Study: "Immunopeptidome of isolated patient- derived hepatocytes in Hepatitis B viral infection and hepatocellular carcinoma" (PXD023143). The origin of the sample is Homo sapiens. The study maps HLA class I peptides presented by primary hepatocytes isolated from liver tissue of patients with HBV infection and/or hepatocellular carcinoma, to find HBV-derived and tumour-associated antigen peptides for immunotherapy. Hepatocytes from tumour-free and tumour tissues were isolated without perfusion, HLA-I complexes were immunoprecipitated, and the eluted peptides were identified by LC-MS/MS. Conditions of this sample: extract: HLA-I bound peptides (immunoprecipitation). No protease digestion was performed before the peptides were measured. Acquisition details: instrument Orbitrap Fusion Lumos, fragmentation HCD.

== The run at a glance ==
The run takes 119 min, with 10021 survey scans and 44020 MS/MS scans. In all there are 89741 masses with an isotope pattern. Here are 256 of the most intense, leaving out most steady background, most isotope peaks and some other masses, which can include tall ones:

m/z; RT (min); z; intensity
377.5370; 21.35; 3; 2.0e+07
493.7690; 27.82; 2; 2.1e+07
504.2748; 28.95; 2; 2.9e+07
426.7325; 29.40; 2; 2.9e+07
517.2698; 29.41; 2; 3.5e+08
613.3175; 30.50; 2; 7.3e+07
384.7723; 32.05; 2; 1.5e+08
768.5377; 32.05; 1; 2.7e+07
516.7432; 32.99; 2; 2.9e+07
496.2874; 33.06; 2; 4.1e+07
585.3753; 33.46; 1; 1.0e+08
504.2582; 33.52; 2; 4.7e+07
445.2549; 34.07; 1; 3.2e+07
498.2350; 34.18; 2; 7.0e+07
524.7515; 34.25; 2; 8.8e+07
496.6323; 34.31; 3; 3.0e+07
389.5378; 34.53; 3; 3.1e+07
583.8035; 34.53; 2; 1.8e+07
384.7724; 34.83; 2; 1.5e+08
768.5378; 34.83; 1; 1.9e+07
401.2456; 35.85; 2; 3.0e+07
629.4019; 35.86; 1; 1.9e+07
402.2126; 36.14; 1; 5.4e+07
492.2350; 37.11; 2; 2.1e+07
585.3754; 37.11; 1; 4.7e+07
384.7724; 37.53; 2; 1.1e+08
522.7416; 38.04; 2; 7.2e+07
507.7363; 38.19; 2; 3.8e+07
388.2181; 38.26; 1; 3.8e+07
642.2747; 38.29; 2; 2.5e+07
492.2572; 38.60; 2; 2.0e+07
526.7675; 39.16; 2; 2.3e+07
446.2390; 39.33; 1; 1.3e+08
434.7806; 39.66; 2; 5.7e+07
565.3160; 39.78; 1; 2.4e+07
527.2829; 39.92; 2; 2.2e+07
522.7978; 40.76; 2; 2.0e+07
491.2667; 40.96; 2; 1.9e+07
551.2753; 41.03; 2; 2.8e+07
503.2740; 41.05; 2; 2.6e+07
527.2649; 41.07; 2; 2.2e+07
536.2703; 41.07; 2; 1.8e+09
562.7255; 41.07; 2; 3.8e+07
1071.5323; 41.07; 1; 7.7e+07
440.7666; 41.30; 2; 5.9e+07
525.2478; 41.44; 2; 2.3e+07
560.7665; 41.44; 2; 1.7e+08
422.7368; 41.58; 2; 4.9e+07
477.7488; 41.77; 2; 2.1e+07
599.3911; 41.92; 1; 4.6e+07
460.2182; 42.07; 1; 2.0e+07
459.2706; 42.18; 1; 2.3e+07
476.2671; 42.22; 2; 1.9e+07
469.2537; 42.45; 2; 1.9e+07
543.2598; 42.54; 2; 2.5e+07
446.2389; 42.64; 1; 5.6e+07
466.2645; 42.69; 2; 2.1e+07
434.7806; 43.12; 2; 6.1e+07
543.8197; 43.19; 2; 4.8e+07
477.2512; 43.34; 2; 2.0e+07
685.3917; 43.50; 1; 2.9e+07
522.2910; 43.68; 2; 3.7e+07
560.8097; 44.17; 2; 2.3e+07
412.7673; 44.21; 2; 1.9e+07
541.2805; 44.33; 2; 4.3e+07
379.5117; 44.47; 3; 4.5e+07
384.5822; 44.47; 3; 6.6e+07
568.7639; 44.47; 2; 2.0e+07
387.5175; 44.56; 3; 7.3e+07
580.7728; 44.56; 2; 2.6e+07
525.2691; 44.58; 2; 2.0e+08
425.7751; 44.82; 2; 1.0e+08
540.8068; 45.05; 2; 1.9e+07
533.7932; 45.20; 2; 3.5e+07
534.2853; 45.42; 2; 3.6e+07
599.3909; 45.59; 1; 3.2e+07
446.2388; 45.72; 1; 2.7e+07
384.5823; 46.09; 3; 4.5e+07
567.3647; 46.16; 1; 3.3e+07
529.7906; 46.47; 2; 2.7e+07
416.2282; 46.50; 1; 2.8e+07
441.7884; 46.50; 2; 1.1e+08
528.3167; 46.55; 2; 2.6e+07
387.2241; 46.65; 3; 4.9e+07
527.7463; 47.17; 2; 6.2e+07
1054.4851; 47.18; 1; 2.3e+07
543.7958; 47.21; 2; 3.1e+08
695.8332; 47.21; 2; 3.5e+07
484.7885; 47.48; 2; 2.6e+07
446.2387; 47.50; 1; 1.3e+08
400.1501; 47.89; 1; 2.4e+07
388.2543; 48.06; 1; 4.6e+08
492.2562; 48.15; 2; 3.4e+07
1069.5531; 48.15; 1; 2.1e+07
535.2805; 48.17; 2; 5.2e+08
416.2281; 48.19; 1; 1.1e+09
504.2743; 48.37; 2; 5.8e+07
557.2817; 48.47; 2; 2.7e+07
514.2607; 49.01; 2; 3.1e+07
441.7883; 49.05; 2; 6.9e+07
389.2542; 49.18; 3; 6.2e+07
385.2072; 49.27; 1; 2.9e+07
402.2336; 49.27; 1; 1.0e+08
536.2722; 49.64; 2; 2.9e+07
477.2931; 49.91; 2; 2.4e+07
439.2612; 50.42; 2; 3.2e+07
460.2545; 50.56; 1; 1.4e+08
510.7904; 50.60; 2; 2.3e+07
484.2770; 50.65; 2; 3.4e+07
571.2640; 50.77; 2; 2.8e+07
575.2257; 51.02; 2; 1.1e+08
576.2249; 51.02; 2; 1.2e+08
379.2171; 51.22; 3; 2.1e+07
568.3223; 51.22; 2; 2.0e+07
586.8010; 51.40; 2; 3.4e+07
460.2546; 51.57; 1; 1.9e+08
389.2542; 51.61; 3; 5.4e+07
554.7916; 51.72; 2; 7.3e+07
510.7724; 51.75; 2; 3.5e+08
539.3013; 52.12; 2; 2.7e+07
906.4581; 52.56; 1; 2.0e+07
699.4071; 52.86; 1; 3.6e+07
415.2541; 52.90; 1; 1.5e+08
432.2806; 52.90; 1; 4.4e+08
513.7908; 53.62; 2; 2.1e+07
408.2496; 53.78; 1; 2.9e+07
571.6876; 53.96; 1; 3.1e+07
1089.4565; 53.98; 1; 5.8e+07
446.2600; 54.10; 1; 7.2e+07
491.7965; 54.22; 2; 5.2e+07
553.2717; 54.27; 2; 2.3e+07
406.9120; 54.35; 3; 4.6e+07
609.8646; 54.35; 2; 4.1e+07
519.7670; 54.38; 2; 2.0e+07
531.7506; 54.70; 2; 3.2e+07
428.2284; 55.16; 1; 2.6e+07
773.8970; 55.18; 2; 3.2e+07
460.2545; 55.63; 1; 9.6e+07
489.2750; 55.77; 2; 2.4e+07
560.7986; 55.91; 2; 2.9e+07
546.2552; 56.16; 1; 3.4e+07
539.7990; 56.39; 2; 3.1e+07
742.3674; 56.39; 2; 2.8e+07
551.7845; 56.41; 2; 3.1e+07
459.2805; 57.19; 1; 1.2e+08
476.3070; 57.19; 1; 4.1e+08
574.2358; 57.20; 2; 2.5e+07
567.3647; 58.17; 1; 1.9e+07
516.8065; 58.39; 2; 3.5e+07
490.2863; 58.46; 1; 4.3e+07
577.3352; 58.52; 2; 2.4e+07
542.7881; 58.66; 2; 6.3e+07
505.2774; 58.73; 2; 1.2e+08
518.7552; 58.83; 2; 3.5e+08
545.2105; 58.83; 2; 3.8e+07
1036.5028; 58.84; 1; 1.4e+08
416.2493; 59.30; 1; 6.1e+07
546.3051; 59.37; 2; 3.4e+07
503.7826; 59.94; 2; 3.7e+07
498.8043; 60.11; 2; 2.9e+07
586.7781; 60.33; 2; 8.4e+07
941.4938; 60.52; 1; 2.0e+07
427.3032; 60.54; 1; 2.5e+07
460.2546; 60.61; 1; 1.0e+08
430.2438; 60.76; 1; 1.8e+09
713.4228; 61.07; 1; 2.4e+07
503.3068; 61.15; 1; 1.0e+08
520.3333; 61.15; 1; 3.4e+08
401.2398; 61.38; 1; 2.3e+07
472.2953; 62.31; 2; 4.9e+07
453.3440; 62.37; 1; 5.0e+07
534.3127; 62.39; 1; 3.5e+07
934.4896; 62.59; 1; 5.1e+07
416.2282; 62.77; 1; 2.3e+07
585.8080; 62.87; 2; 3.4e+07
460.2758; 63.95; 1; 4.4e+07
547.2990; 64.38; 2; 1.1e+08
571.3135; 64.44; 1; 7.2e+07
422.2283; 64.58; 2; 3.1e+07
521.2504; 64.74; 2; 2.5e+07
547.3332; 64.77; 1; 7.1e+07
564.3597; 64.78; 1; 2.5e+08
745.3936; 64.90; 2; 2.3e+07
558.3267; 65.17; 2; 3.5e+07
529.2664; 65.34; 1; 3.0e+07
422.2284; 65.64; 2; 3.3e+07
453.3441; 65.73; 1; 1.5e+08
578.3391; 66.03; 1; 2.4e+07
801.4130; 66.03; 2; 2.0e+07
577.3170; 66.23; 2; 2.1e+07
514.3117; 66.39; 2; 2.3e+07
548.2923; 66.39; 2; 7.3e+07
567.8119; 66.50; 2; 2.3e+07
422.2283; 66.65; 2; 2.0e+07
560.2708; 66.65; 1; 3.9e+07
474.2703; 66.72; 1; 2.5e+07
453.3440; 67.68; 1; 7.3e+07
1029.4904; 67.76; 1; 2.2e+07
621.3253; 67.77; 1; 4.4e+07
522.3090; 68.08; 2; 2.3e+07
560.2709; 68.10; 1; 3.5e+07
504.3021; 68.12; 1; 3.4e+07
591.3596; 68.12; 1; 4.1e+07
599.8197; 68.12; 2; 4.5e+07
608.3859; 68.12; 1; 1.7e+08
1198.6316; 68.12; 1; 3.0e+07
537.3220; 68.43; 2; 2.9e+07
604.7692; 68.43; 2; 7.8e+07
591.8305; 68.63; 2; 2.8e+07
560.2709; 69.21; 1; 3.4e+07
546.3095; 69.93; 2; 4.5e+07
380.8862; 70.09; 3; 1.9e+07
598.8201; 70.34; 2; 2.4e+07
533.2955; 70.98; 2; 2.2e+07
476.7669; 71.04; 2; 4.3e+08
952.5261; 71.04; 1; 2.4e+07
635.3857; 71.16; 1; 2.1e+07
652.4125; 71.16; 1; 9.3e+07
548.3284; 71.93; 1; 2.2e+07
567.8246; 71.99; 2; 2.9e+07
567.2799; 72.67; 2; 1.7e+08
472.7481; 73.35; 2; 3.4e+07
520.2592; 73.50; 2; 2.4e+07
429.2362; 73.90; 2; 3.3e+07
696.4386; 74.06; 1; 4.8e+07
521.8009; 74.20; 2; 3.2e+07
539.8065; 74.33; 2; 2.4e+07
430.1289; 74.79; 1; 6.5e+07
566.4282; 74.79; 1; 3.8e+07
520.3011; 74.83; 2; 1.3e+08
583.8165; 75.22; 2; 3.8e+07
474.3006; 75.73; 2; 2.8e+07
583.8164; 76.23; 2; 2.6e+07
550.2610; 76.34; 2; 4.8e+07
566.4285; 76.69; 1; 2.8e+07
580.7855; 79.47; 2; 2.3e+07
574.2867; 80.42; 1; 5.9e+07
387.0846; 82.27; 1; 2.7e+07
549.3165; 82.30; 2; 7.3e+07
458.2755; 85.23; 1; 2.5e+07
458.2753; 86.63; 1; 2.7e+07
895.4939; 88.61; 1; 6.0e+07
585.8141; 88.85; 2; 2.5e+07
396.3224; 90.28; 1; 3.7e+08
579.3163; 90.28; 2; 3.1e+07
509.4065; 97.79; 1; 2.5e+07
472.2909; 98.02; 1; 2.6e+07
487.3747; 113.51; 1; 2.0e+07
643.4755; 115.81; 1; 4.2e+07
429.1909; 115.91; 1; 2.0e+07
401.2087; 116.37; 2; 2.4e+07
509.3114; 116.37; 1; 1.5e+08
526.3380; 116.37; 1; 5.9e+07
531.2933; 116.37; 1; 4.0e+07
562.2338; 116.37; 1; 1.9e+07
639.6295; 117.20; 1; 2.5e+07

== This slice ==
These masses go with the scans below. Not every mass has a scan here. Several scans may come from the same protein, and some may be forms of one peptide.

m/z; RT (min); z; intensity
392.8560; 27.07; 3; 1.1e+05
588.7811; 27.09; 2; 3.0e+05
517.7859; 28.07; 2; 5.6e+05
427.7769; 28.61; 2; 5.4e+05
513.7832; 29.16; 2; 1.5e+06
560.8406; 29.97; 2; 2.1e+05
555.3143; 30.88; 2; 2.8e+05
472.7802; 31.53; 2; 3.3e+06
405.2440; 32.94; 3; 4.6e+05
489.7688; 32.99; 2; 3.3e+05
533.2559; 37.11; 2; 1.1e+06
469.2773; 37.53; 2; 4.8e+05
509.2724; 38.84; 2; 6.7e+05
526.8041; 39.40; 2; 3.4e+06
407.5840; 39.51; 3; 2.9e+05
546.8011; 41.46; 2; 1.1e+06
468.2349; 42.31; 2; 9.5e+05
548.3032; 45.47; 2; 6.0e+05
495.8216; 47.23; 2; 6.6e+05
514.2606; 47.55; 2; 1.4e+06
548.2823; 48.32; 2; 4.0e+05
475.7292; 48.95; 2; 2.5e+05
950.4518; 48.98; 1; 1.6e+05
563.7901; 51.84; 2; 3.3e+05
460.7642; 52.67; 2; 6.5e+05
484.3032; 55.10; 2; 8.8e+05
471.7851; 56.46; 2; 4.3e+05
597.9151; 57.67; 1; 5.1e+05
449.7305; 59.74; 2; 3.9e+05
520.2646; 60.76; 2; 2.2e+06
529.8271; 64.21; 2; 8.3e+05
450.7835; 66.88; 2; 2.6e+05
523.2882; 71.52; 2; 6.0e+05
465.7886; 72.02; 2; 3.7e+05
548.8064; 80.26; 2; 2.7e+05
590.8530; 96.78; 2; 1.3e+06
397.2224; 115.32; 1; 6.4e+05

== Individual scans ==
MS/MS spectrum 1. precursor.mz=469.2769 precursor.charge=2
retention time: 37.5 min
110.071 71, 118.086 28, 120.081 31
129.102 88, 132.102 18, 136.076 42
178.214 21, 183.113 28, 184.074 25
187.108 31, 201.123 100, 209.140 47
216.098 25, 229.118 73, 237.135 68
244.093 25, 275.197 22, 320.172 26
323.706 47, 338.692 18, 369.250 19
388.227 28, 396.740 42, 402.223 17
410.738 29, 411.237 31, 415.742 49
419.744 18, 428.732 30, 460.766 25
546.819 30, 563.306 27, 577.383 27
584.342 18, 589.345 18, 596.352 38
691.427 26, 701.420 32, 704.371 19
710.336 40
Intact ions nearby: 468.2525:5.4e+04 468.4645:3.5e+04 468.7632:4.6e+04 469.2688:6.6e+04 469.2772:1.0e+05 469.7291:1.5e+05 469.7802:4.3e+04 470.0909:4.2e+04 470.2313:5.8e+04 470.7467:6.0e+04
Best candidate: HVKLVNEV, probability 95%
Peaks accounted for: 110.071 immonium H, 118.086 y1, 209.140 a2, 229.118 y2-18, 237.135 b2, 402.223 b7-17(2+), 410.738 b7(2+), 411.237 b7(2+) isotope, 460.766 parent-17(2+), 577.383 b5, 691.427 b6, 701.420 y6

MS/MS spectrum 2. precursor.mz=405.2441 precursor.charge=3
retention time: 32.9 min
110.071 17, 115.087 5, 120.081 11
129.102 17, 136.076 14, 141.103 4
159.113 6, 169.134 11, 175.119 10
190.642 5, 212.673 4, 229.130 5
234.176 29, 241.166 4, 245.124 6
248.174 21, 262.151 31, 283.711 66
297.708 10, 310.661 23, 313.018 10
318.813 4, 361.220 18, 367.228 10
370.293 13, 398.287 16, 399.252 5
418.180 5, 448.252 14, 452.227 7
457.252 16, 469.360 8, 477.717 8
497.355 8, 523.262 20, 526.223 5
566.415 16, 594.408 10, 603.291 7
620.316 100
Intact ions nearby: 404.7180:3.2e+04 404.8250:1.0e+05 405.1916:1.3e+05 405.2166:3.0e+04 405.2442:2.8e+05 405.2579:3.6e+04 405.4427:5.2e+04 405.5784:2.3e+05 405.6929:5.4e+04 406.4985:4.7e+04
Best candidate: RKIPVPANRY, probability 99%
Peaks accounted for: 136.076 immonium Y, 190.642 b3-18(2+), 248.174 b4(2+), 297.708 b5(2+), 310.661 y5(2+), 370.293 a3, 398.287 b3, 452.227 y3, 523.262 y4, 566.415 a5, 594.408 b5, 603.291 y5-17, 620.316 y5

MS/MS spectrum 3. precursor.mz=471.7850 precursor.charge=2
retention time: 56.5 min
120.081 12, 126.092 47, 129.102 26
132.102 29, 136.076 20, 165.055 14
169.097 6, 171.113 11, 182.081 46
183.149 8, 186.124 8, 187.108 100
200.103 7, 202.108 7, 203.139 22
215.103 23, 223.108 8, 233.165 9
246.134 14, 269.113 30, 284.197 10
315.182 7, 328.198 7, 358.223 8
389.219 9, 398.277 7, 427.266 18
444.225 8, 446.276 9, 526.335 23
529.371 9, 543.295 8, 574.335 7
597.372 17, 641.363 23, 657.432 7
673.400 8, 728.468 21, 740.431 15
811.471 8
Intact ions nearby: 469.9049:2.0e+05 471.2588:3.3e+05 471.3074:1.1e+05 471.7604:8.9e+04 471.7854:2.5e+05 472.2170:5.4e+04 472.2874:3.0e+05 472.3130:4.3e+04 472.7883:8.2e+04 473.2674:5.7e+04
Best candidate: DVAQKVVAL, probability 99%
Peaks accounted for: 132.102 y1, 187.108 a2, 203.139 y2, 215.103 b2, 284.197 y3-18, 328.198 internal AQK, 398.277 internal KVVA, 427.266 internal VAQK, 529.371 y5, 641.363 b6, 657.432 y6, 728.468 y7, 740.431 b7, 811.471 b8

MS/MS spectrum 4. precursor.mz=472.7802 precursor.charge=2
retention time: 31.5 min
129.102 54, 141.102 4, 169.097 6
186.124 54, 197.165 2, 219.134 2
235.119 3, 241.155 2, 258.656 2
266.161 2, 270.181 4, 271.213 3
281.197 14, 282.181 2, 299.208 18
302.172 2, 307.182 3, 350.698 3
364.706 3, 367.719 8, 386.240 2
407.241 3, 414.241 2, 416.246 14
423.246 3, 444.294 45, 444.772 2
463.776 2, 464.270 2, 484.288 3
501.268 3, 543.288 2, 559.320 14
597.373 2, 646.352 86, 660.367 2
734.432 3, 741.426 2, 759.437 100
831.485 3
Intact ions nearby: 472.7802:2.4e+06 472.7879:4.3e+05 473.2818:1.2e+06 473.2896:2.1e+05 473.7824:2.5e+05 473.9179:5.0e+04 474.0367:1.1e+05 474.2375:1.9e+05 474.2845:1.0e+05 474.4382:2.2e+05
Best candidate: GKISDARVV, probability 99%
Peaks accounted for: 169.097 b2-17, 186.124 b2, 271.213 a3, 281.197 b3-18, 282.181 b3-17, 299.208 b3, 364.706 b7(2+), 386.240 b4, 414.241 b8(2+), 444.294 y4, 463.776 parent-18(2+), 464.270 parent-17(2+), 501.268 b5, 559.320 y5, 646.352 y6, 741.426 y7-18, 759.437 y7
Apparently also in the isolation window: IPHIHKSL [z=2] - 219.134 y2, 484.288 y4, 597.373 y5, 734.432 y6, 831.485 y7

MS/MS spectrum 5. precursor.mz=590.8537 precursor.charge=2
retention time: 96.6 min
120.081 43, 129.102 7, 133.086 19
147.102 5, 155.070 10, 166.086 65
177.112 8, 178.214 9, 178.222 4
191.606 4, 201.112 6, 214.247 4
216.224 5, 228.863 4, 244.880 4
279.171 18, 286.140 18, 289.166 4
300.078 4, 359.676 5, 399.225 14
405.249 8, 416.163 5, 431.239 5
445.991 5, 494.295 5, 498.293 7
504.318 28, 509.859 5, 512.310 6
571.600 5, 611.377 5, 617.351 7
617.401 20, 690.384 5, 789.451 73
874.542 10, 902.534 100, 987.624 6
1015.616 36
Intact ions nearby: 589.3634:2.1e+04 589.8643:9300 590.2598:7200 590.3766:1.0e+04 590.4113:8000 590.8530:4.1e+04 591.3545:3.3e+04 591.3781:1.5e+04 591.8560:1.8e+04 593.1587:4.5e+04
Best candidate: KYLVIGDLLF, probability 99%
Peaks accounted for: 120.081 immonium F, 166.086 y1, 279.171 y2, 286.140 internal IGD, 399.225 internal IGDL, 405.249 b3, 504.318 b4, 617.401 b5, 789.451 b7, 874.542 a8, 902.534 b8, 987.624 a9, 1015.616 b9

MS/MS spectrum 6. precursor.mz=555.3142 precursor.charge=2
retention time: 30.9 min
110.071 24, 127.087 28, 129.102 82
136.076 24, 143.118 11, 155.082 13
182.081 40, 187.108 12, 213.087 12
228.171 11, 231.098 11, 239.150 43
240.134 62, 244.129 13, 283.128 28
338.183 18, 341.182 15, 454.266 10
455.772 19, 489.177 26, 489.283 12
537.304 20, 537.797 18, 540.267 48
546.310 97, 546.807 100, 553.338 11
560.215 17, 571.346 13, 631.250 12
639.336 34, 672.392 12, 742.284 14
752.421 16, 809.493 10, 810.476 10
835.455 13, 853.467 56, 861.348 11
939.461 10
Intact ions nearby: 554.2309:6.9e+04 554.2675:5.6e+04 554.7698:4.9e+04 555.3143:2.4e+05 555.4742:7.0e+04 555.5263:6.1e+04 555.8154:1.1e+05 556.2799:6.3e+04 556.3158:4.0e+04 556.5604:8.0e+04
Best candidate: QKTIVKETY, probability 99%
Peaks accounted for: 136.076 immonium Y, 182.081 y1, 213.087 internal ET-18, 228.171 internal VK, 231.098 internal ET, 239.150 b2-18, 240.134 b2-17, 283.128 y2, 341.182 b3-17, 454.266 b4-17, 455.772 b8-18(2+), 540.267 y4, 546.310 parent-18(2+), 546.807 parent-18(2+) isotope, 553.338 b5-17, 639.336 y5, 752.421 y6, 809.493 b7-18, 810.476 b7-17, 835.455 y7-18, 853.467 y7

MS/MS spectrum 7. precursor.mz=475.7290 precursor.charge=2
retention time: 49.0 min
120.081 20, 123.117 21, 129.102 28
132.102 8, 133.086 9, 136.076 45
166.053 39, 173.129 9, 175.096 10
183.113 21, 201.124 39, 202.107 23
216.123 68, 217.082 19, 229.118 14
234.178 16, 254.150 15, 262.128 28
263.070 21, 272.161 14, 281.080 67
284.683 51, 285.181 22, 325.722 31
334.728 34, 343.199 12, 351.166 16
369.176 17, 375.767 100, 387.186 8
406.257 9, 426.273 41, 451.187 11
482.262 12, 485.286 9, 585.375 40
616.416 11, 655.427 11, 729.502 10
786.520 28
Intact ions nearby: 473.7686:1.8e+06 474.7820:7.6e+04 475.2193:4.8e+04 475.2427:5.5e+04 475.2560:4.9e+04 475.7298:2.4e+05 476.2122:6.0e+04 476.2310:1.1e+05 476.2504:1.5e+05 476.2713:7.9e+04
Best candidate: EVASIAVDM(+15.99), probability 99%
Peaks accounted for: 166.053 y1, 201.124 a2, 217.082 y2-64, 229.118 b2, 263.070 y2-18, 272.161 a3, 281.080 y2, 343.199 internal ASIA, 369.176 b4-18, 387.186 b4, 451.187 y4, 482.262 b5-18

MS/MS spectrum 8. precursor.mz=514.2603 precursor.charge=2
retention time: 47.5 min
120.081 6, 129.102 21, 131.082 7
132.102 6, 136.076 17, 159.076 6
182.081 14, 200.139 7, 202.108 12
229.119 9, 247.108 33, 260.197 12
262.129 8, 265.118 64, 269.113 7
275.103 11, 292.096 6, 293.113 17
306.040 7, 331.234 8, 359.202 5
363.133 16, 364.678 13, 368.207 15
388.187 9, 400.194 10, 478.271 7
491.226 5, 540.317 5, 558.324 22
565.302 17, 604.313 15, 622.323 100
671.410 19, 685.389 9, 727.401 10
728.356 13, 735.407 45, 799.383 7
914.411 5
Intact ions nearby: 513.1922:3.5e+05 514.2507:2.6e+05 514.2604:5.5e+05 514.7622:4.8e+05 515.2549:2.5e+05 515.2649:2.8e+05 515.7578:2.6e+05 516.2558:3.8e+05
Best candidate: EYLGSM(+15.99)AKI, probability 99%
Peaks accounted for: 132.102 y1, 136.076 immonium Y, 200.139 internal AK, 260.197 y2, 265.118 a2, 275.103 b2-18, 292.096 internal GSM(+15.99), 293.113 b2, 331.234 y3, 359.202 y7-18(2+), 363.133 internal GSM(+15.99)A, 368.207 y7(2+), 388.187 b3-18, 478.271 y4, 558.324 y6-64, 565.302 y5, 604.313 y6-18, 622.323 y6, 671.410 y7-64, 735.407 y7

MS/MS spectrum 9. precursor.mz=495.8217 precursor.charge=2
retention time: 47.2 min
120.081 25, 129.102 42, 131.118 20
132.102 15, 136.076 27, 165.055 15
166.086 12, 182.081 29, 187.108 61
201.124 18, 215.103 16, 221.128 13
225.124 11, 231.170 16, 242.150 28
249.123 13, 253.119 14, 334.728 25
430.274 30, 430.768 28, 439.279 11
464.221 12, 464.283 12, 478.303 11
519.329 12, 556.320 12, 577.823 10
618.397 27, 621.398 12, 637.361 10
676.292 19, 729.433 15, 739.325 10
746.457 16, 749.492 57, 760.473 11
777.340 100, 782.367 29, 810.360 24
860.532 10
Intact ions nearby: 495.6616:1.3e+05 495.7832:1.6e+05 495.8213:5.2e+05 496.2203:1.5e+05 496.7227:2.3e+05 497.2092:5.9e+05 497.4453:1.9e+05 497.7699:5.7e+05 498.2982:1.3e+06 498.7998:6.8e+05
Best candidate: IQKYKVVL, probability 99%
Peaks accounted for: 132.102 y1, 136.076 immonium Y, 225.124 b2-17, 231.170 y2, 242.150 b2, 430.274 b7(2+), 430.768 y7-17(2+), 439.279 y7(2+), 519.329 internal KYKV, 621.398 y5, 749.492 y6, 760.473 b6, 860.532 y7-17

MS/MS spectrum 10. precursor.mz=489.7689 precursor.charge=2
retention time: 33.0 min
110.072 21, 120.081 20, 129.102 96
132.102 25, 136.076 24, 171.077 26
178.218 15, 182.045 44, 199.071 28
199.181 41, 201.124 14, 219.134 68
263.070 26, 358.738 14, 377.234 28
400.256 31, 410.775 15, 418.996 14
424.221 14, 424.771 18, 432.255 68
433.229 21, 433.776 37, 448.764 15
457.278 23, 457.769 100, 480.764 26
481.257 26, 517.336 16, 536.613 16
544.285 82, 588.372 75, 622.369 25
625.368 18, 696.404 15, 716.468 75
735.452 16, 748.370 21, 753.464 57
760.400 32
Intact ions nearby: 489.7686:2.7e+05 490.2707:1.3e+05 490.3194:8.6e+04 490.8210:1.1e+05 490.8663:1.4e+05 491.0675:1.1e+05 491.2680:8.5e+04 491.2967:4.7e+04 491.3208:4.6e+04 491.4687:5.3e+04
Best candidate: DM(+15.99)KAKVASL, probability 99%
Peaks accounted for: 132.102 y1, 199.071 b2-64, 201.124 y2-18, 219.134 y2, 263.070 b2, 358.738 y7(2+), 400.256 y8-64(2+), 424.221 b8(2+), 432.255 y8(2+), 457.769 parent-64(2+), 480.764 parent-18(2+), 481.257 parent-17(2+), 517.336 y5, 588.372 y6, 625.368 b6-64, 696.404 b7-64, 716.468 y7, 760.400 b7

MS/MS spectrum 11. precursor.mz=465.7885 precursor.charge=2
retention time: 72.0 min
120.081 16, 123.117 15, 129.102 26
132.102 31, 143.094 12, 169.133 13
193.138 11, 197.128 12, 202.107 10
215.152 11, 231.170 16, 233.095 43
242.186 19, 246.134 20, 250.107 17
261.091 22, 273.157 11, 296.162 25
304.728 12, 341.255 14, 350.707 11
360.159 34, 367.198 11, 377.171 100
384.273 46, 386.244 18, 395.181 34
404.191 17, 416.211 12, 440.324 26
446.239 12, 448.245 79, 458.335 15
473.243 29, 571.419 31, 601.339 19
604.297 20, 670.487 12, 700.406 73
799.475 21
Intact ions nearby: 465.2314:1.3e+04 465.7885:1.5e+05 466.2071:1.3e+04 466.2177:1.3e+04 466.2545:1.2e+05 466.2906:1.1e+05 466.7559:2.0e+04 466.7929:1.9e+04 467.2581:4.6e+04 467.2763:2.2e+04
Best candidate: EMVLKVVL, probability 99%
Peaks accounted for: 132.102 y1, 231.170 y2, 233.095 a2, 261.091 b2, 341.255 internal VLK, 350.707 b6(2+), 360.159 b3, 440.324 y4-18, 458.335 y4, 473.243 b4, 571.419 y5, 601.339 b5, 670.487 y6, 700.406 b6, 799.475 b7

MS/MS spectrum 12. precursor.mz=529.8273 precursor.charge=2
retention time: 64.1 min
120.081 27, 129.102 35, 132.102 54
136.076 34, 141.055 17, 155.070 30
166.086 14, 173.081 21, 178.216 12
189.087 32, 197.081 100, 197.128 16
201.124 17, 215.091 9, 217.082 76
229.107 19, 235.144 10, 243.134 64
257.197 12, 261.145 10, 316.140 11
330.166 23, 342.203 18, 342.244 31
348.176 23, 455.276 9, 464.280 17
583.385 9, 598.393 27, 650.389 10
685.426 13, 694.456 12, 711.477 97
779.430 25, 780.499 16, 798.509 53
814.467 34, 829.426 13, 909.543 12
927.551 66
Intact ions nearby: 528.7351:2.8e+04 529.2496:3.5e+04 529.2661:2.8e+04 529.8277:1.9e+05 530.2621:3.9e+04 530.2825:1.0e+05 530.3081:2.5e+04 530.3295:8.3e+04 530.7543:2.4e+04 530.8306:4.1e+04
Best candidate: KKLDLISEL, probability 99%
Peaks accounted for: 132.102 y1, 189.087 internal SE-28, 201.124 internal IS, 217.082 internal SE, 243.134 y2-18, 257.197 b2, 261.145 y2, 330.166 y3-18, 342.203 internal LDL, 348.176 y3, 455.276 b8-18(2+), 464.280 b8(2+), 598.393 b5, 694.456 b6-17, 711.477 b6, 780.499 b7-18, 798.509 b7, 909.543 b8-18, 927.551 b8

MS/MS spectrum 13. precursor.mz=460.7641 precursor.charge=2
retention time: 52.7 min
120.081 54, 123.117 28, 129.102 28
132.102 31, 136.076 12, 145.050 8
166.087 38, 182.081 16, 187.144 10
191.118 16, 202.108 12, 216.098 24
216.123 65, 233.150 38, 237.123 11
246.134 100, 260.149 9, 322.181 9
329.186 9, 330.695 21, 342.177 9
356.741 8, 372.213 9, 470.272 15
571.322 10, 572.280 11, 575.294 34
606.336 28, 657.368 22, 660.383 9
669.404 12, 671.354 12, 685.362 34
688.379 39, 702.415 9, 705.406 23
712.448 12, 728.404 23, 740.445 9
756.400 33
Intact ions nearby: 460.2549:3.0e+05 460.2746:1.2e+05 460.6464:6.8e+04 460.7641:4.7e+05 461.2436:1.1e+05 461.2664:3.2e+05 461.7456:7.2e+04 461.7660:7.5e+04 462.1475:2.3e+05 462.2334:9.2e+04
Best candidate: FAKGGNLTL, probability 99%
Peaks accounted for: 120.081 immonium F, 132.102 y1, 191.118 a2, 233.150 y2, 342.177 internal GGNL, 575.294 b6, 660.383 a7, 671.354 b7-17, 688.379 b7, 702.415 y7

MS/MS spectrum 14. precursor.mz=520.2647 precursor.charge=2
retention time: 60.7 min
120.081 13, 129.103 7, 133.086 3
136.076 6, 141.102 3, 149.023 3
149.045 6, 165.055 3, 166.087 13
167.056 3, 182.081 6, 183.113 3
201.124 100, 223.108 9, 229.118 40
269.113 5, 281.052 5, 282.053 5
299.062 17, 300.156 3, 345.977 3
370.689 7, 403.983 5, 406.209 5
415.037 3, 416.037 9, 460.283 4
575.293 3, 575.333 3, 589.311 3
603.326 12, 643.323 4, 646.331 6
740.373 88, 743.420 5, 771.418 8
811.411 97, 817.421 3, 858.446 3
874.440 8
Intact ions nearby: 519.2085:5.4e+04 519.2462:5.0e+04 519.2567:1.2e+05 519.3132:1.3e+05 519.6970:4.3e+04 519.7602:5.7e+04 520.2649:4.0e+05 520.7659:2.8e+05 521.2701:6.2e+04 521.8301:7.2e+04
Best candidate: DIAPRYTGF, probability 99%
Peaks accounted for: 120.081 immonium F, 136.076 immonium Y, 166.087 y1, 201.124 a2, 223.108 y2, 229.118 b2, 300.156 b3, 370.689 y6(2+), 406.209 y7(2+), 575.293 internal PRYTG, 643.323 y5, 740.373 y6, 811.411 y7, 817.421 b7, 874.440 b8

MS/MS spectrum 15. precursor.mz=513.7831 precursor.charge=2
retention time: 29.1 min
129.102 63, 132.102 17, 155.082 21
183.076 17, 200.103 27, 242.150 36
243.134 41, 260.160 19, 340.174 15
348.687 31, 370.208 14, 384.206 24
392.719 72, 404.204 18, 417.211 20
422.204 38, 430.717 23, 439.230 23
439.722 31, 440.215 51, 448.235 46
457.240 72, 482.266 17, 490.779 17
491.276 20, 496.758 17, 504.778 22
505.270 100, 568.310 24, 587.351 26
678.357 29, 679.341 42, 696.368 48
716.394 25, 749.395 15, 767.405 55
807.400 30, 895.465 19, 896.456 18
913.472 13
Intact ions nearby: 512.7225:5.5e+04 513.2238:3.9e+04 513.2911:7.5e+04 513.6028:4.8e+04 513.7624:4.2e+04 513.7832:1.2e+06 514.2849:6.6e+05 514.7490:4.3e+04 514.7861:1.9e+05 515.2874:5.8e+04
Best candidate: (-17.03)-QAKEKQAQL, probability 99%
Peaks accounted for: 132.102 y1, 155.082 a2, 183.076 b2, 200.103 internal QA, 242.150 y2-18, 243.134 y2-17, 260.160 y2, 340.174 b6-17(2+), 348.687 b6(2+), 384.206 b7(2+), 422.204 b4-18, 439.230 b8-18(2+), 439.722 b8-17(2+), 440.215 b4, 448.235 b8(2+), 457.240 internal EKQA, 504.778 parent-18(2+), 505.270 parent-17(2+), 568.310 b5, 587.351 y5, 678.357 b6-18, 679.341 b6-17, 696.368 b6, 716.394 y6, 749.395 b7-18, 767.405 b7, 895.465 b8

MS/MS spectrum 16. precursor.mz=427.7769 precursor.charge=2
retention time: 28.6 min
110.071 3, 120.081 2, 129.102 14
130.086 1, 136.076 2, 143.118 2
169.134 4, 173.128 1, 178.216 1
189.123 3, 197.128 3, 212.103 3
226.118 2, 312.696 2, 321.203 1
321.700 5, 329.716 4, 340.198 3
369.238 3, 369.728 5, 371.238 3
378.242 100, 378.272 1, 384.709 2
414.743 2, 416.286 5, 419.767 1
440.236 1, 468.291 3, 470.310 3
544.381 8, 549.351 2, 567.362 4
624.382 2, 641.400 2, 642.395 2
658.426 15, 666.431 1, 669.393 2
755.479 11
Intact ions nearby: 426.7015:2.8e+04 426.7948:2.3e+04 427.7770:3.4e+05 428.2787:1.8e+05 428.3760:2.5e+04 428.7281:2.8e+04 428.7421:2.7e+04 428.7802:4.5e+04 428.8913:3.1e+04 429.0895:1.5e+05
Best candidate: VPNKKVGL, probability 99%
Peaks accounted for: 169.134 a2, 189.123 y2, 197.128 b2, 212.103 internal PN, 321.203 y6-17(2+), 329.716 y6(2+), 340.198 internal PNK, 369.728 y7-17(2+), 371.238 internal NKK, 378.242 y7(2+), 416.286 y4, 468.291 internal PNKK, 470.310 internal NKKV, 544.381 y5, 549.351 b5-18, 567.362 b5, 624.382 internal PNKKVG, 641.400 y6-17, 658.426 y6, 666.431 b6, 755.479 y7

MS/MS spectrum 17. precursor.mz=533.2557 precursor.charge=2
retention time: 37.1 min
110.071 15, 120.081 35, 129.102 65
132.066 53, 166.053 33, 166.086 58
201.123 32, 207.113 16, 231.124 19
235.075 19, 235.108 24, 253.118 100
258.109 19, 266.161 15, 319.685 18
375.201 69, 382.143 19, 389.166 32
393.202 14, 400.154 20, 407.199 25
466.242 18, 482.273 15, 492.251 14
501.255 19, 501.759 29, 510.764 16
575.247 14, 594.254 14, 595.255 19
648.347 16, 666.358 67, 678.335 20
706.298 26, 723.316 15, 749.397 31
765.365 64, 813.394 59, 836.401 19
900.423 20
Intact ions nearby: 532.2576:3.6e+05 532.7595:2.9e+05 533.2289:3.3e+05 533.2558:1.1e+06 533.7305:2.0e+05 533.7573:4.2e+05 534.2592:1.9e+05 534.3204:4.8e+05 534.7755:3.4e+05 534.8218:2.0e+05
Best candidate: KHAESIM(+15.99)SF, probability 99%
Peaks accounted for: 110.071 immonium H, 120.081 immonium F, 166.086 y1, 201.123 internal SI, 235.075 internal M(+15.99)S, 235.108 y2-18, 253.118 y2, 266.161 b2, 382.143 y3-18, 400.154 y3, 407.199 b7(2+), 466.242 b4, 501.255 parent-64(2+), 648.347 b6-18, 666.358 b6, 749.397 b7-64, 813.394 b7, 900.423 b8

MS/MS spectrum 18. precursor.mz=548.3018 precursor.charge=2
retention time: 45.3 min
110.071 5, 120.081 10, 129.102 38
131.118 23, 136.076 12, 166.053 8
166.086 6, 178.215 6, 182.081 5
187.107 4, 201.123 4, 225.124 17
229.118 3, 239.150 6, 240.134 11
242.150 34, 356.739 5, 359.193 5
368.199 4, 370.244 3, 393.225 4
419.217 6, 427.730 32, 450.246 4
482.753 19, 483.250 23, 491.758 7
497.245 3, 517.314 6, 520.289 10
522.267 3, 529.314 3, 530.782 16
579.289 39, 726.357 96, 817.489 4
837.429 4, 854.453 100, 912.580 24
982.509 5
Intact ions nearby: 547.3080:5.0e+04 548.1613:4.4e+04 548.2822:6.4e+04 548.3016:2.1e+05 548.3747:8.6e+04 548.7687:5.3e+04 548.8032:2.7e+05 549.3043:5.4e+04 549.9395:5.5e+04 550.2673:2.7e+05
Best candidate: LQKFGERAF, probability 99%
Peaks accounted for: 120.081 immonium F, 166.086 y1, 225.124 b2-17, 242.150 b2, 370.244 b3, 393.225 y3, 419.217 y7-17(2+), 427.730 y7(2+), 482.753 y8-18(2+), 483.250 y8-17(2+), 491.758 y8(2+), 517.314 b4, 522.267 y4, 579.289 y5, 726.357 y6, 837.429 y7-17, 854.453 y7, 982.509 y8

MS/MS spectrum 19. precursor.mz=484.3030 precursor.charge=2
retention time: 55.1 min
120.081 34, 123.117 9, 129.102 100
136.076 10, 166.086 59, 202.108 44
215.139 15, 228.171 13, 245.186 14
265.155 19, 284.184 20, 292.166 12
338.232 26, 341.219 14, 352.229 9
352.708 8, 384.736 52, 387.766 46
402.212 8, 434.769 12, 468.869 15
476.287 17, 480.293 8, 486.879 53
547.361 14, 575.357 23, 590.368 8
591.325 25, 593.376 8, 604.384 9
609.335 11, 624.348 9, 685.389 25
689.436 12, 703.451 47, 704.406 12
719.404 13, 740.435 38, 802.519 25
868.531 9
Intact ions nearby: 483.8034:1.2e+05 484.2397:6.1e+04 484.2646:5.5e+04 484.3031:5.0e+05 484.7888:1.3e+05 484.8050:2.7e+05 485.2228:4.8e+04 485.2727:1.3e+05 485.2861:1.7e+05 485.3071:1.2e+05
Best candidate: VKYKAIVF, probability 99%
Peaks accounted for: 120.081 immonium F, 136.076 immonium Y, 166.086 y1, 228.171 b2, 265.155 y2, 352.229 b6(2+), 434.769 y7(2+), 476.287 internal YKAI, 590.368 b5, 703.451 b6, 740.435 y6, 802.519 b7, 868.531 y7

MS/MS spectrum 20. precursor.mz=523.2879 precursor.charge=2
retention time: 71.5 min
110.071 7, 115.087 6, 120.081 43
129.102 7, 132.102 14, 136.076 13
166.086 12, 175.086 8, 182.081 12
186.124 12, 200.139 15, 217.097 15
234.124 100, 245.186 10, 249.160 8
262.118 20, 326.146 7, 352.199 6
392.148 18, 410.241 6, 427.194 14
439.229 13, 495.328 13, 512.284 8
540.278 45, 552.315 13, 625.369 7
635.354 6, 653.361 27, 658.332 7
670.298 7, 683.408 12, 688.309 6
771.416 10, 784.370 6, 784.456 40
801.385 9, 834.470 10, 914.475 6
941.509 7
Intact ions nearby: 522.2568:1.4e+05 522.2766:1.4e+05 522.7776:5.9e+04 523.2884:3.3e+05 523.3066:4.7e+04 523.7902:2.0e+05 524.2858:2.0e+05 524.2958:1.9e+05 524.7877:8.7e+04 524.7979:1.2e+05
Best candidate: NFTSTHLLL, probability 99%
Peaks accounted for: 110.071 immonium H, 120.081 immonium F, 132.102 y1, 234.124 a2, 245.186 y2, 262.118 b2, 326.146 internal STH, 352.199 internal THL, 427.194 internal TSTH, 439.229 internal STHL, 495.328 y4, 670.298 b6-18, 683.408 y6, 688.309 b6, 784.370 b7-17, 784.456 y7, 801.385 b7, 914.475 b8

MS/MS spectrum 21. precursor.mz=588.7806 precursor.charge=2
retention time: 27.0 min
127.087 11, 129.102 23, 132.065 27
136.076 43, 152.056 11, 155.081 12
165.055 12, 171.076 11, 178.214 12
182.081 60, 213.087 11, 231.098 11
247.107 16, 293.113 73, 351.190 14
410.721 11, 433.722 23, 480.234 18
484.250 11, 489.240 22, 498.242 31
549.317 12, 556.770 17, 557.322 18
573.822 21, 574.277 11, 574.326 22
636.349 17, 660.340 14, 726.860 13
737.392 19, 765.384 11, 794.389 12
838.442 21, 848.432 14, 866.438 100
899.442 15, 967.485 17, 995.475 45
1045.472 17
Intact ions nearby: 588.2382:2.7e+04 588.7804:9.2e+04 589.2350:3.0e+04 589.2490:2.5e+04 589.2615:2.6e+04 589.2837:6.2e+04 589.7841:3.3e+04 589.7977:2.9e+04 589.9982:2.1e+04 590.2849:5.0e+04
Best candidate: RKTYSTEEY, probability 85%; or something else, probability 15%
Peaks accounted for: 136.076 immonium Y, 182.081 y1, 213.087 internal TE-18, 231.098 internal TE, 293.113 y2-18, 433.722 b7(2+), 489.240 b8-18(2+), 498.242 b8(2+), 549.317 b4, 636.349 b5, 737.392 b6, 838.442 a7, 848.432 b7-18, 866.438 b7, 967.485 a8, 995.475 b8

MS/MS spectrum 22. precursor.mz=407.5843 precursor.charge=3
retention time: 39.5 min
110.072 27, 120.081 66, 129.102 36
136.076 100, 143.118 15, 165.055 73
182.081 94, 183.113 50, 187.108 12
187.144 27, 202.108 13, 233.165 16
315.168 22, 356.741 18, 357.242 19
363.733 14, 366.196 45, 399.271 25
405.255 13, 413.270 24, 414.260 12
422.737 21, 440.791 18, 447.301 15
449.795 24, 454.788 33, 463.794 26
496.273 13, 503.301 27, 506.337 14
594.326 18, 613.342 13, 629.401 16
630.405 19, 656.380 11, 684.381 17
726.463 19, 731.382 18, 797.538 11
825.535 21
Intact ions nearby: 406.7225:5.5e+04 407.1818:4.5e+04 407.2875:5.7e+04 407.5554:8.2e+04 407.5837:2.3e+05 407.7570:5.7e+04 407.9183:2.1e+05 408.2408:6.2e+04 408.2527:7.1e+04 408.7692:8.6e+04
Best candidate: RKLKEAVTLY, probability 90%
Peaks accounted for: 136.076 immonium Y, 182.081 y1, 363.733 b6(2+), 413.270 b7(2+), 454.788 b8-18(2+), 463.794 b8(2+), 726.463 b6, 797.538 a7, 825.535 b7

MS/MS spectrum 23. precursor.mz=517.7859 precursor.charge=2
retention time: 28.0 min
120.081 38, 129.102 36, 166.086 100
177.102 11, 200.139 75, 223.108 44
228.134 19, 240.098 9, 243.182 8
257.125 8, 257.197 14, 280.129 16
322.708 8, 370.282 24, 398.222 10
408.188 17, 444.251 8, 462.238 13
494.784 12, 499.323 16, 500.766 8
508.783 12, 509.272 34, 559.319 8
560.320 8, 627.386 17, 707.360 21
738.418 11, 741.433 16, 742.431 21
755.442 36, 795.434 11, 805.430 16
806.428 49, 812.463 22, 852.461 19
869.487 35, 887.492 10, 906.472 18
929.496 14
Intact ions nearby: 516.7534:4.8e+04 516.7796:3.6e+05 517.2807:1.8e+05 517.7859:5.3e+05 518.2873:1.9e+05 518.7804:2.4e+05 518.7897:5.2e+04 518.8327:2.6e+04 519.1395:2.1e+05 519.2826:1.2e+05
Best candidate: KKIEQQGGF, probability 99%
Peaks accounted for: 120.081 immonium F, 166.086 y1, 223.108 y2, 257.125 internal QQ, 257.197 b2, 280.129 y3, 370.282 b3, 398.222 b7-17(2+), 408.188 y4, 499.323 b4, 508.783 parent-18(2+), 509.272 parent-17(2+), 627.386 b5, 738.418 b6-17, 755.442 b6, 795.434 b7-17, 812.463 b7, 852.461 b8-17, 869.487 b8, 906.472 y8

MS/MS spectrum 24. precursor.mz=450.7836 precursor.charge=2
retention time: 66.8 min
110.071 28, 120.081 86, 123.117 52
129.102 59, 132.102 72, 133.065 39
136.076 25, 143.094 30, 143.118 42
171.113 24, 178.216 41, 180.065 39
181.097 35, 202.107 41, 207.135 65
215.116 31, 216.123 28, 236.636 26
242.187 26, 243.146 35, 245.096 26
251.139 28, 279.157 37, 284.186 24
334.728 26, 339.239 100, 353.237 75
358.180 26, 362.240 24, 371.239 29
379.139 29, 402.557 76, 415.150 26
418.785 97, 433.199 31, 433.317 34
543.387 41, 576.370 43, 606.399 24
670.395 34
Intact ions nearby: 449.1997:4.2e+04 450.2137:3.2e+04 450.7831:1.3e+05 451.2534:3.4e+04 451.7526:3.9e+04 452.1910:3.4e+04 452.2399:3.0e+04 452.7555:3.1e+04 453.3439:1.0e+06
Best candidate: M(+15.99)PLLKAVL, probability 80%; or M(+15.99)PILKAVL, probability 10%
The sequence fits with Ile and with Leu.
Peaks accounted for (best match): 132.102 y1, 181.097 b2-64, 245.096 b2, 358.180 b3, 418.785 parent-64(2+), 543.387 y5, 606.399 b6-64, 670.395 b6

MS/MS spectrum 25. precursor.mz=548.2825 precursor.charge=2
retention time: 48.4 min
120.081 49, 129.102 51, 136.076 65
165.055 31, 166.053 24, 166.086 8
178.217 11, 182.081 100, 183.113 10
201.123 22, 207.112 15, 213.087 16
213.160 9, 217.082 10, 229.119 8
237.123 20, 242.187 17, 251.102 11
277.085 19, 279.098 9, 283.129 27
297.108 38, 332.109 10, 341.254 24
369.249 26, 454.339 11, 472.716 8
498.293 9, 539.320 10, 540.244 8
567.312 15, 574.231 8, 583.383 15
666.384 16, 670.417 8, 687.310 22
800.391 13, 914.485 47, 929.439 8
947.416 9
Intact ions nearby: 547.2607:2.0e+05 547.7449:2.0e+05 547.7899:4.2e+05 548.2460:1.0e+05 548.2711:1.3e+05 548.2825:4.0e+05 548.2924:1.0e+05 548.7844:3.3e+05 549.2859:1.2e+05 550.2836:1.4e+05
Best candidate: IKVIESEDY, probability 99%
Peaks accounted for: 136.076 immonium Y, 182.081 y1, 242.187 b2, 279.098 y2-18, 297.108 y2, 332.109 internal SED, 341.254 b3, 454.339 b4, 583.383 b5, 670.417 b6, 914.485 b8

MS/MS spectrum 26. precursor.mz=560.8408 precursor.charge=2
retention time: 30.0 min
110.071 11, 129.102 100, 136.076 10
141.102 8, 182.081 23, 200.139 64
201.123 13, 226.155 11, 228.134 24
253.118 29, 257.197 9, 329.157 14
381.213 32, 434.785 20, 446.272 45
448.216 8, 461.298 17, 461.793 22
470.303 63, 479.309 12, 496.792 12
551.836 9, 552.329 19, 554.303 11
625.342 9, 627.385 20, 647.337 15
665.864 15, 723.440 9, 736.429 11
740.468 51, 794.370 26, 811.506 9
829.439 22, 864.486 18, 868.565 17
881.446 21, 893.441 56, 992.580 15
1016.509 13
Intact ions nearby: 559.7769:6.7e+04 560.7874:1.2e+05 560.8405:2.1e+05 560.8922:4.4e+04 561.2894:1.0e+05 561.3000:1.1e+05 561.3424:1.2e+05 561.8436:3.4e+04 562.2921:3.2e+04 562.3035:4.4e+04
Best candidate: KKQEIIKAY, probability 99%
Peaks accounted for: 136.076 immonium Y, 182.081 y1, 200.139 internal KA, 253.118 y2, 257.197 b2, 381.213 y3, 434.785 b7(2+), 461.298 b8-18(2+), 461.793 b8-17(2+), 470.303 b8(2+), 496.792 y8(2+), 551.836 parent-18(2+), 552.329 parent-17(2+), 627.385 b5, 723.440 b6-17, 736.429 y6, 740.468 b6, 864.486 y7, 868.565 b7, 992.580 y8

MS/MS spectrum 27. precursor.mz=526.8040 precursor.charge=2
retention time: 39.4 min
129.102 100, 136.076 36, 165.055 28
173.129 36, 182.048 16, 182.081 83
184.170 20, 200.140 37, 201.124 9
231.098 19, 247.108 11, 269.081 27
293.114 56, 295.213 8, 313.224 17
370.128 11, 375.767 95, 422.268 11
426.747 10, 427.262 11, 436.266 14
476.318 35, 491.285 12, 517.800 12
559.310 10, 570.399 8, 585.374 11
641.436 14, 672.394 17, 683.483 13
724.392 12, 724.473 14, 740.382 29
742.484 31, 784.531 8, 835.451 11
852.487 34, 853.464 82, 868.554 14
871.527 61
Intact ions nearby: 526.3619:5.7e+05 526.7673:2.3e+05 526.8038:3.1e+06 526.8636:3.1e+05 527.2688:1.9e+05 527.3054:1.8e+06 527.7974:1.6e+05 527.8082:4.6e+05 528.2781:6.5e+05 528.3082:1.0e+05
Best candidate: AKIKSLTEY, probability 99%
Peaks accounted for: 136.076 immonium Y, 173.129 internal SL-28, 182.081 y1, 200.140 b2, 201.124 internal SL, 231.098 internal TE, 293.114 y2-18, 295.213 b3-18, 313.224 b3, 427.262 b8-18(2+), 436.266 b8(2+), 491.285 y8(2+), 517.800 parent-18(2+), 641.436 b6, 724.473 b7-18, 740.382 y6, 742.484 b7, 835.451 y7-18, 853.464 y7, 871.527 b8

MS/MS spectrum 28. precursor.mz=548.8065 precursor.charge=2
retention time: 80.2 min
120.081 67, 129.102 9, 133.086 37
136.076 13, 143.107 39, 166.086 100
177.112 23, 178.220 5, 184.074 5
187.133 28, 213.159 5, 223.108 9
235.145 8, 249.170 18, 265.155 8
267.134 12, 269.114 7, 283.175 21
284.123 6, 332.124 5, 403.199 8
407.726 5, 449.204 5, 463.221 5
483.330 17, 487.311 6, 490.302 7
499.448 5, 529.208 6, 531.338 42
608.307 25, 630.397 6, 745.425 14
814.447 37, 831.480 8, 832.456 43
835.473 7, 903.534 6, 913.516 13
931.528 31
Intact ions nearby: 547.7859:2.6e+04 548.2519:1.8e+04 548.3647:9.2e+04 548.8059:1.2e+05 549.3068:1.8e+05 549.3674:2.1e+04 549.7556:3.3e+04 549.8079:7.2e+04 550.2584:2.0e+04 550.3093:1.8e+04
Best candidate: KQLIFDSVF, probability 99%
Peaks accounted for: 120.081 immonium F, 166.086 y1, 265.155 y2, 407.726 b7-18(2+), 449.204 y4-18, 463.221 internal IFDS, 483.330 b4, 630.397 b5, 745.425 b6, 814.447 b7-18, 832.456 b7, 903.534 a8, 913.516 b8-18, 931.528 b8
Apparently also in the isolation window: VYKVPPFTF [z=2] - 267.134 y2, 490.302 b4, 608.307 y5, 831.480 b7, 835.473 y7

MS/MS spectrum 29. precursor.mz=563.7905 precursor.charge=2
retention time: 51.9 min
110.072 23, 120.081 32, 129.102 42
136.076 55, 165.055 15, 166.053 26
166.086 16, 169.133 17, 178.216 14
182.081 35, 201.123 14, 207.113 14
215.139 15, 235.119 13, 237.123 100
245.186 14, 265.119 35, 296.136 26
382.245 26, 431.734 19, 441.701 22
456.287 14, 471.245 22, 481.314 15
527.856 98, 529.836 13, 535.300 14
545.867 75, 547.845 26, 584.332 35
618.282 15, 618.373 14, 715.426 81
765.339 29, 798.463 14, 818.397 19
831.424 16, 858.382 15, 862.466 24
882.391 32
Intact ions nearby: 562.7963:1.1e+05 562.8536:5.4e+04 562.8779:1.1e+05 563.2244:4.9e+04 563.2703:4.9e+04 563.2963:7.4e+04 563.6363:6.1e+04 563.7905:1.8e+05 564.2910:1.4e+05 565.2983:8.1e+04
Best candidate: TYM(+15.99)PHVHIL, probability 99%
Peaks accounted for: 110.072 immonium H, 136.076 immonium Y, 235.119 internal PH, 237.123 a2, 245.186 y2, 265.119 b2, 382.245 y3, 431.734 y7(2+), 441.701 b7(2+), 471.245 internal PHVH, 481.314 y4, 584.332 internal PHVHI, 618.373 y5, 715.426 y6, 798.463 y7-64, 818.397 b7-64, 862.466 y7, 882.391 b7

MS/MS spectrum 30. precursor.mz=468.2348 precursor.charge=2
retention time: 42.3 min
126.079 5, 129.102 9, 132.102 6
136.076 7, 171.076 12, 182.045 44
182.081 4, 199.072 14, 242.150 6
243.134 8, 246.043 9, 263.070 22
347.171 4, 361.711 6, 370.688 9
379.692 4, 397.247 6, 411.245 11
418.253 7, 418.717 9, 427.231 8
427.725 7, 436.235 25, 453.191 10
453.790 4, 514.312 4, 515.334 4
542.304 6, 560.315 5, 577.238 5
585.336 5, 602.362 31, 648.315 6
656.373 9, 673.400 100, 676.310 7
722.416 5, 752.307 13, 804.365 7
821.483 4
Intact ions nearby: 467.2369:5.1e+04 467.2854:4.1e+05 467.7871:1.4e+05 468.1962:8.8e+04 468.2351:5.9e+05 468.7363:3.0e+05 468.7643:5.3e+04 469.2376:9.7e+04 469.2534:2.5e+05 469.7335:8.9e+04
Best candidate: DM(+15.99)ASRVQL, probability 99%
Peaks accounted for: 132.102 y1, 199.072 b2-64, 242.150 y2-18, 243.134 y2-17, 263.070 b2, 436.235 parent-64(2+), 515.334 y4, 577.238 b5, 585.336 y5-17, 602.362 y5, 648.315 a6, 656.373 y6-17, 673.400 y6, 676.310 b6, 804.365 b7

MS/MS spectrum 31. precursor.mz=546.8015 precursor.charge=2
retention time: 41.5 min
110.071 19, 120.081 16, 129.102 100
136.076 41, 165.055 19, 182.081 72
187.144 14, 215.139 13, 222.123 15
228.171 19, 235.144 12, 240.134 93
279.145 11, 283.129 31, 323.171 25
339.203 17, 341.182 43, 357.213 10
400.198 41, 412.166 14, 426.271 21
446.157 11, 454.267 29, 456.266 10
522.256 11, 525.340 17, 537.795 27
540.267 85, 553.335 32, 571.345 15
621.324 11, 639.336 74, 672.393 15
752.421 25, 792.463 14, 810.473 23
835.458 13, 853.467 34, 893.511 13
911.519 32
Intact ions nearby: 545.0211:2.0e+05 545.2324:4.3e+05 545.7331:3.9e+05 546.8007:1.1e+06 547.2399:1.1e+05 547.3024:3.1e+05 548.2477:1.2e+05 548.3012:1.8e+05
Compared with scan 6, the neutral mass is about 17.03 Da lighter. Shared peaks include that scan's y1, y2, y4, y5, y6 and y7.
Best candidate: (-17.03)-QKTIVKETY, probability 99%
Peaks accounted for: 136.076 immonium Y, 182.081 y1, 187.144 internal TI-28, 215.139 internal TI, 222.123 b2-18, 228.171 internal VK, 240.134 b2, 283.129 y2, 323.171 b3-18, 339.203 internal VKE-18, 341.182 b3, 357.213 internal VKE, 426.271 a4, 454.267 b4, 456.266 b8(2+), 522.256 y4-18, 525.340 a5, 537.795 parent-18(2+), 540.267 y4, 553.335 b5, 621.324 y5-18, 639.336 y5, 752.421 y6, 792.463 b7-18, 810.473 b7, 835.458 y7-18, 853.467 y7, 893.511 b8-18, 911.519 b8

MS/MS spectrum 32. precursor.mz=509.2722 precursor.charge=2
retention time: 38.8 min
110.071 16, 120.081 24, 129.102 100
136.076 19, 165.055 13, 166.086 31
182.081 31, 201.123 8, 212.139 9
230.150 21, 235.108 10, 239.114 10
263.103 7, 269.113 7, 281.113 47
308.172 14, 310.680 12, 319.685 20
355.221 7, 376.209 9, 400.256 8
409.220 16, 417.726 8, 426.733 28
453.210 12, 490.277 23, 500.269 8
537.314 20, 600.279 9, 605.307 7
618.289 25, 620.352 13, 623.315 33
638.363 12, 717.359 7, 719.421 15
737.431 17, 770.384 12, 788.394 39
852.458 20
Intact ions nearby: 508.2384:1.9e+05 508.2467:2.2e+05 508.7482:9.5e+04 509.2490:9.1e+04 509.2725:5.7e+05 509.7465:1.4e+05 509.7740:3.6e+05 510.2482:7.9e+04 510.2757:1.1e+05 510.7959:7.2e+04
Best candidate: TKAVHTVDF, probability 99%
Peaks accounted for: 110.071 immonium H, 120.081 immonium F, 166.086 y1, 201.123 internal TV, 212.139 b2-18, 230.150 b2, 239.114 internal HT, 263.103 y2-18, 281.113 y2, 308.172 internal AVH, 310.680 b6-18(2+), 319.685 b6(2+), 400.256 b4, 409.220 internal AVHT, 417.726 b8-18(2+), 426.733 b8(2+), 453.210 internal HTVD, 500.269 parent-18(2+), 537.314 b5, 600.279 y5-18, 618.289 y5, 620.352 b6-18, 638.363 b6, 717.359 y6, 719.421 b7-18, 737.431 b7, 770.384 y7-18, 788.394 y7, 852.458 b8

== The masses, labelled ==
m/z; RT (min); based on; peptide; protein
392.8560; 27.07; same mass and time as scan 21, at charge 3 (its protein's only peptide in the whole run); RKTYSTEEY; CTSH (rests on one peptide)
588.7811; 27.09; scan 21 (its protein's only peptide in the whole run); RKTYSTEEY; CTSH (rests on one peptide)
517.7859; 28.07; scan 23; KKIEQQGGF; IPO8
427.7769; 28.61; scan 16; VPNKKVGL; CYP27A1
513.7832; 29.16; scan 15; (-17.03)-QAKEKQAQL; NUMA1
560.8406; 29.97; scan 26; KKQEIIKAY; DNAJC3
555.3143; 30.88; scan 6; QKTIVKETY; EXOC7
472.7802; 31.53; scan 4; GKISDARVV; TIAL1
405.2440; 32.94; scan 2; RKIPVPANRY; PNO1
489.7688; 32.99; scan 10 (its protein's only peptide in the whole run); DM(+15.99)KAKVASL; CKAP4 (rests on one peptide)
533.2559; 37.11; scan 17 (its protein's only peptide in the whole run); KHAESIM(+15.99)SF; CDC42EP4 (rests on one peptide)
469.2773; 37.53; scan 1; HVKLVNEV; ALB
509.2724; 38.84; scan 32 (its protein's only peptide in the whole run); TKAVHTVDF; UTP15 (rests on one peptide)
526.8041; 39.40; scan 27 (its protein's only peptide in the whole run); AKIKSLTEY; KIF5B (rests on one peptide)
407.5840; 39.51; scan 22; RKLKEAVTLY; FBXO38
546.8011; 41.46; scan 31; (-17.03)-QKTIVKETY; EXOC7
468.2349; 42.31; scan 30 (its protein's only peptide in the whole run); DM(+15.99)ASRVQL; COPS3 (rests on one peptide)
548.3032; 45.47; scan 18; LQKFGERAF; ALB
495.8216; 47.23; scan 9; IQKYKVVL; CYP27A1
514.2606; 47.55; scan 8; EYLGSM(+15.99)AKI; EXOC7
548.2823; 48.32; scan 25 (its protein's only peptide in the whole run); IKVIESEDY; SBDS (rests on one peptide)
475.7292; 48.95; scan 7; EVASIAVDM(+15.99); IPO8
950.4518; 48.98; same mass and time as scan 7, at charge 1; EVASIAVDM(+15.99); IPO8
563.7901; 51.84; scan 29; TYM(+15.99)PHVHIL; FBXO38
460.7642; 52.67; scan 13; FAKGGNLTL; SH3YL1
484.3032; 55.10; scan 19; VKYKAIVF; POLR2G
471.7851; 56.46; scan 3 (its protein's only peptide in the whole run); DVAQKVVAL; AGAP3 (rests on one peptide)
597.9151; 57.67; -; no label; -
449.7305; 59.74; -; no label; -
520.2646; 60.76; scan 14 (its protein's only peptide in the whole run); DIAPRYTGF; SLC17A4 (rests on one peptide)
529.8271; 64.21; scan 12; KKLDLISEL; WASHC4
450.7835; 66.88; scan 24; M(+15.99)PLLKAVL (I or L uncertain); CYP27A1 (or a close relative)
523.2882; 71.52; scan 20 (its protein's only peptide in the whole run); NFTSTHLLL; MBD4 (rests on one peptide)
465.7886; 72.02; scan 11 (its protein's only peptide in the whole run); EMVLKVVL; KBTBD3 (rests on one peptide)
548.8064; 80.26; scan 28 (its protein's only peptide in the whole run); KQLIFDSVF; SAMM50 (rests on one peptide)
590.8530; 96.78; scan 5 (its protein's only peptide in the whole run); KYLVIGDLLF; Putative synaptogyrin-2 like protein (A8MWL6) (or a close relative) (rests on one peptide)
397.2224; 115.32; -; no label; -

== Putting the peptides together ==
- Scans 1 and 18: 2 peptides of Albumin (ALB, P02768). These scans cover residues 63-70 and 227-235 of its 609 residues.
- Scans 6, 8 and 31: 2 peptides of Exocyst complex component 7 (EXOC7, Q9UPT5). These scans cover residues 111-119 and 688-696 of its 735 residues.
- Scans 7 and 23: 2 peptides of Importin-8 (IPO8, O15397). These scans cover residues 573-581 and 1009-1017 of its 1037 residues.
- Scans 9, 16 and 24: 3 peptides of Sterol 26-hydroxylase, mitochondrial (CYP27A1, Q02318). These scans cover residues 383-390, 494-501 and 517-524 of its 531 residues. 1 of the peptides could also come from a close relative.
- Scans 22 and 29: 2 peptides of F-box only protein 38 (FBXO38, Q6PIJ6). These scans cover residues 58-67 and 157-165 of its 1188 residues.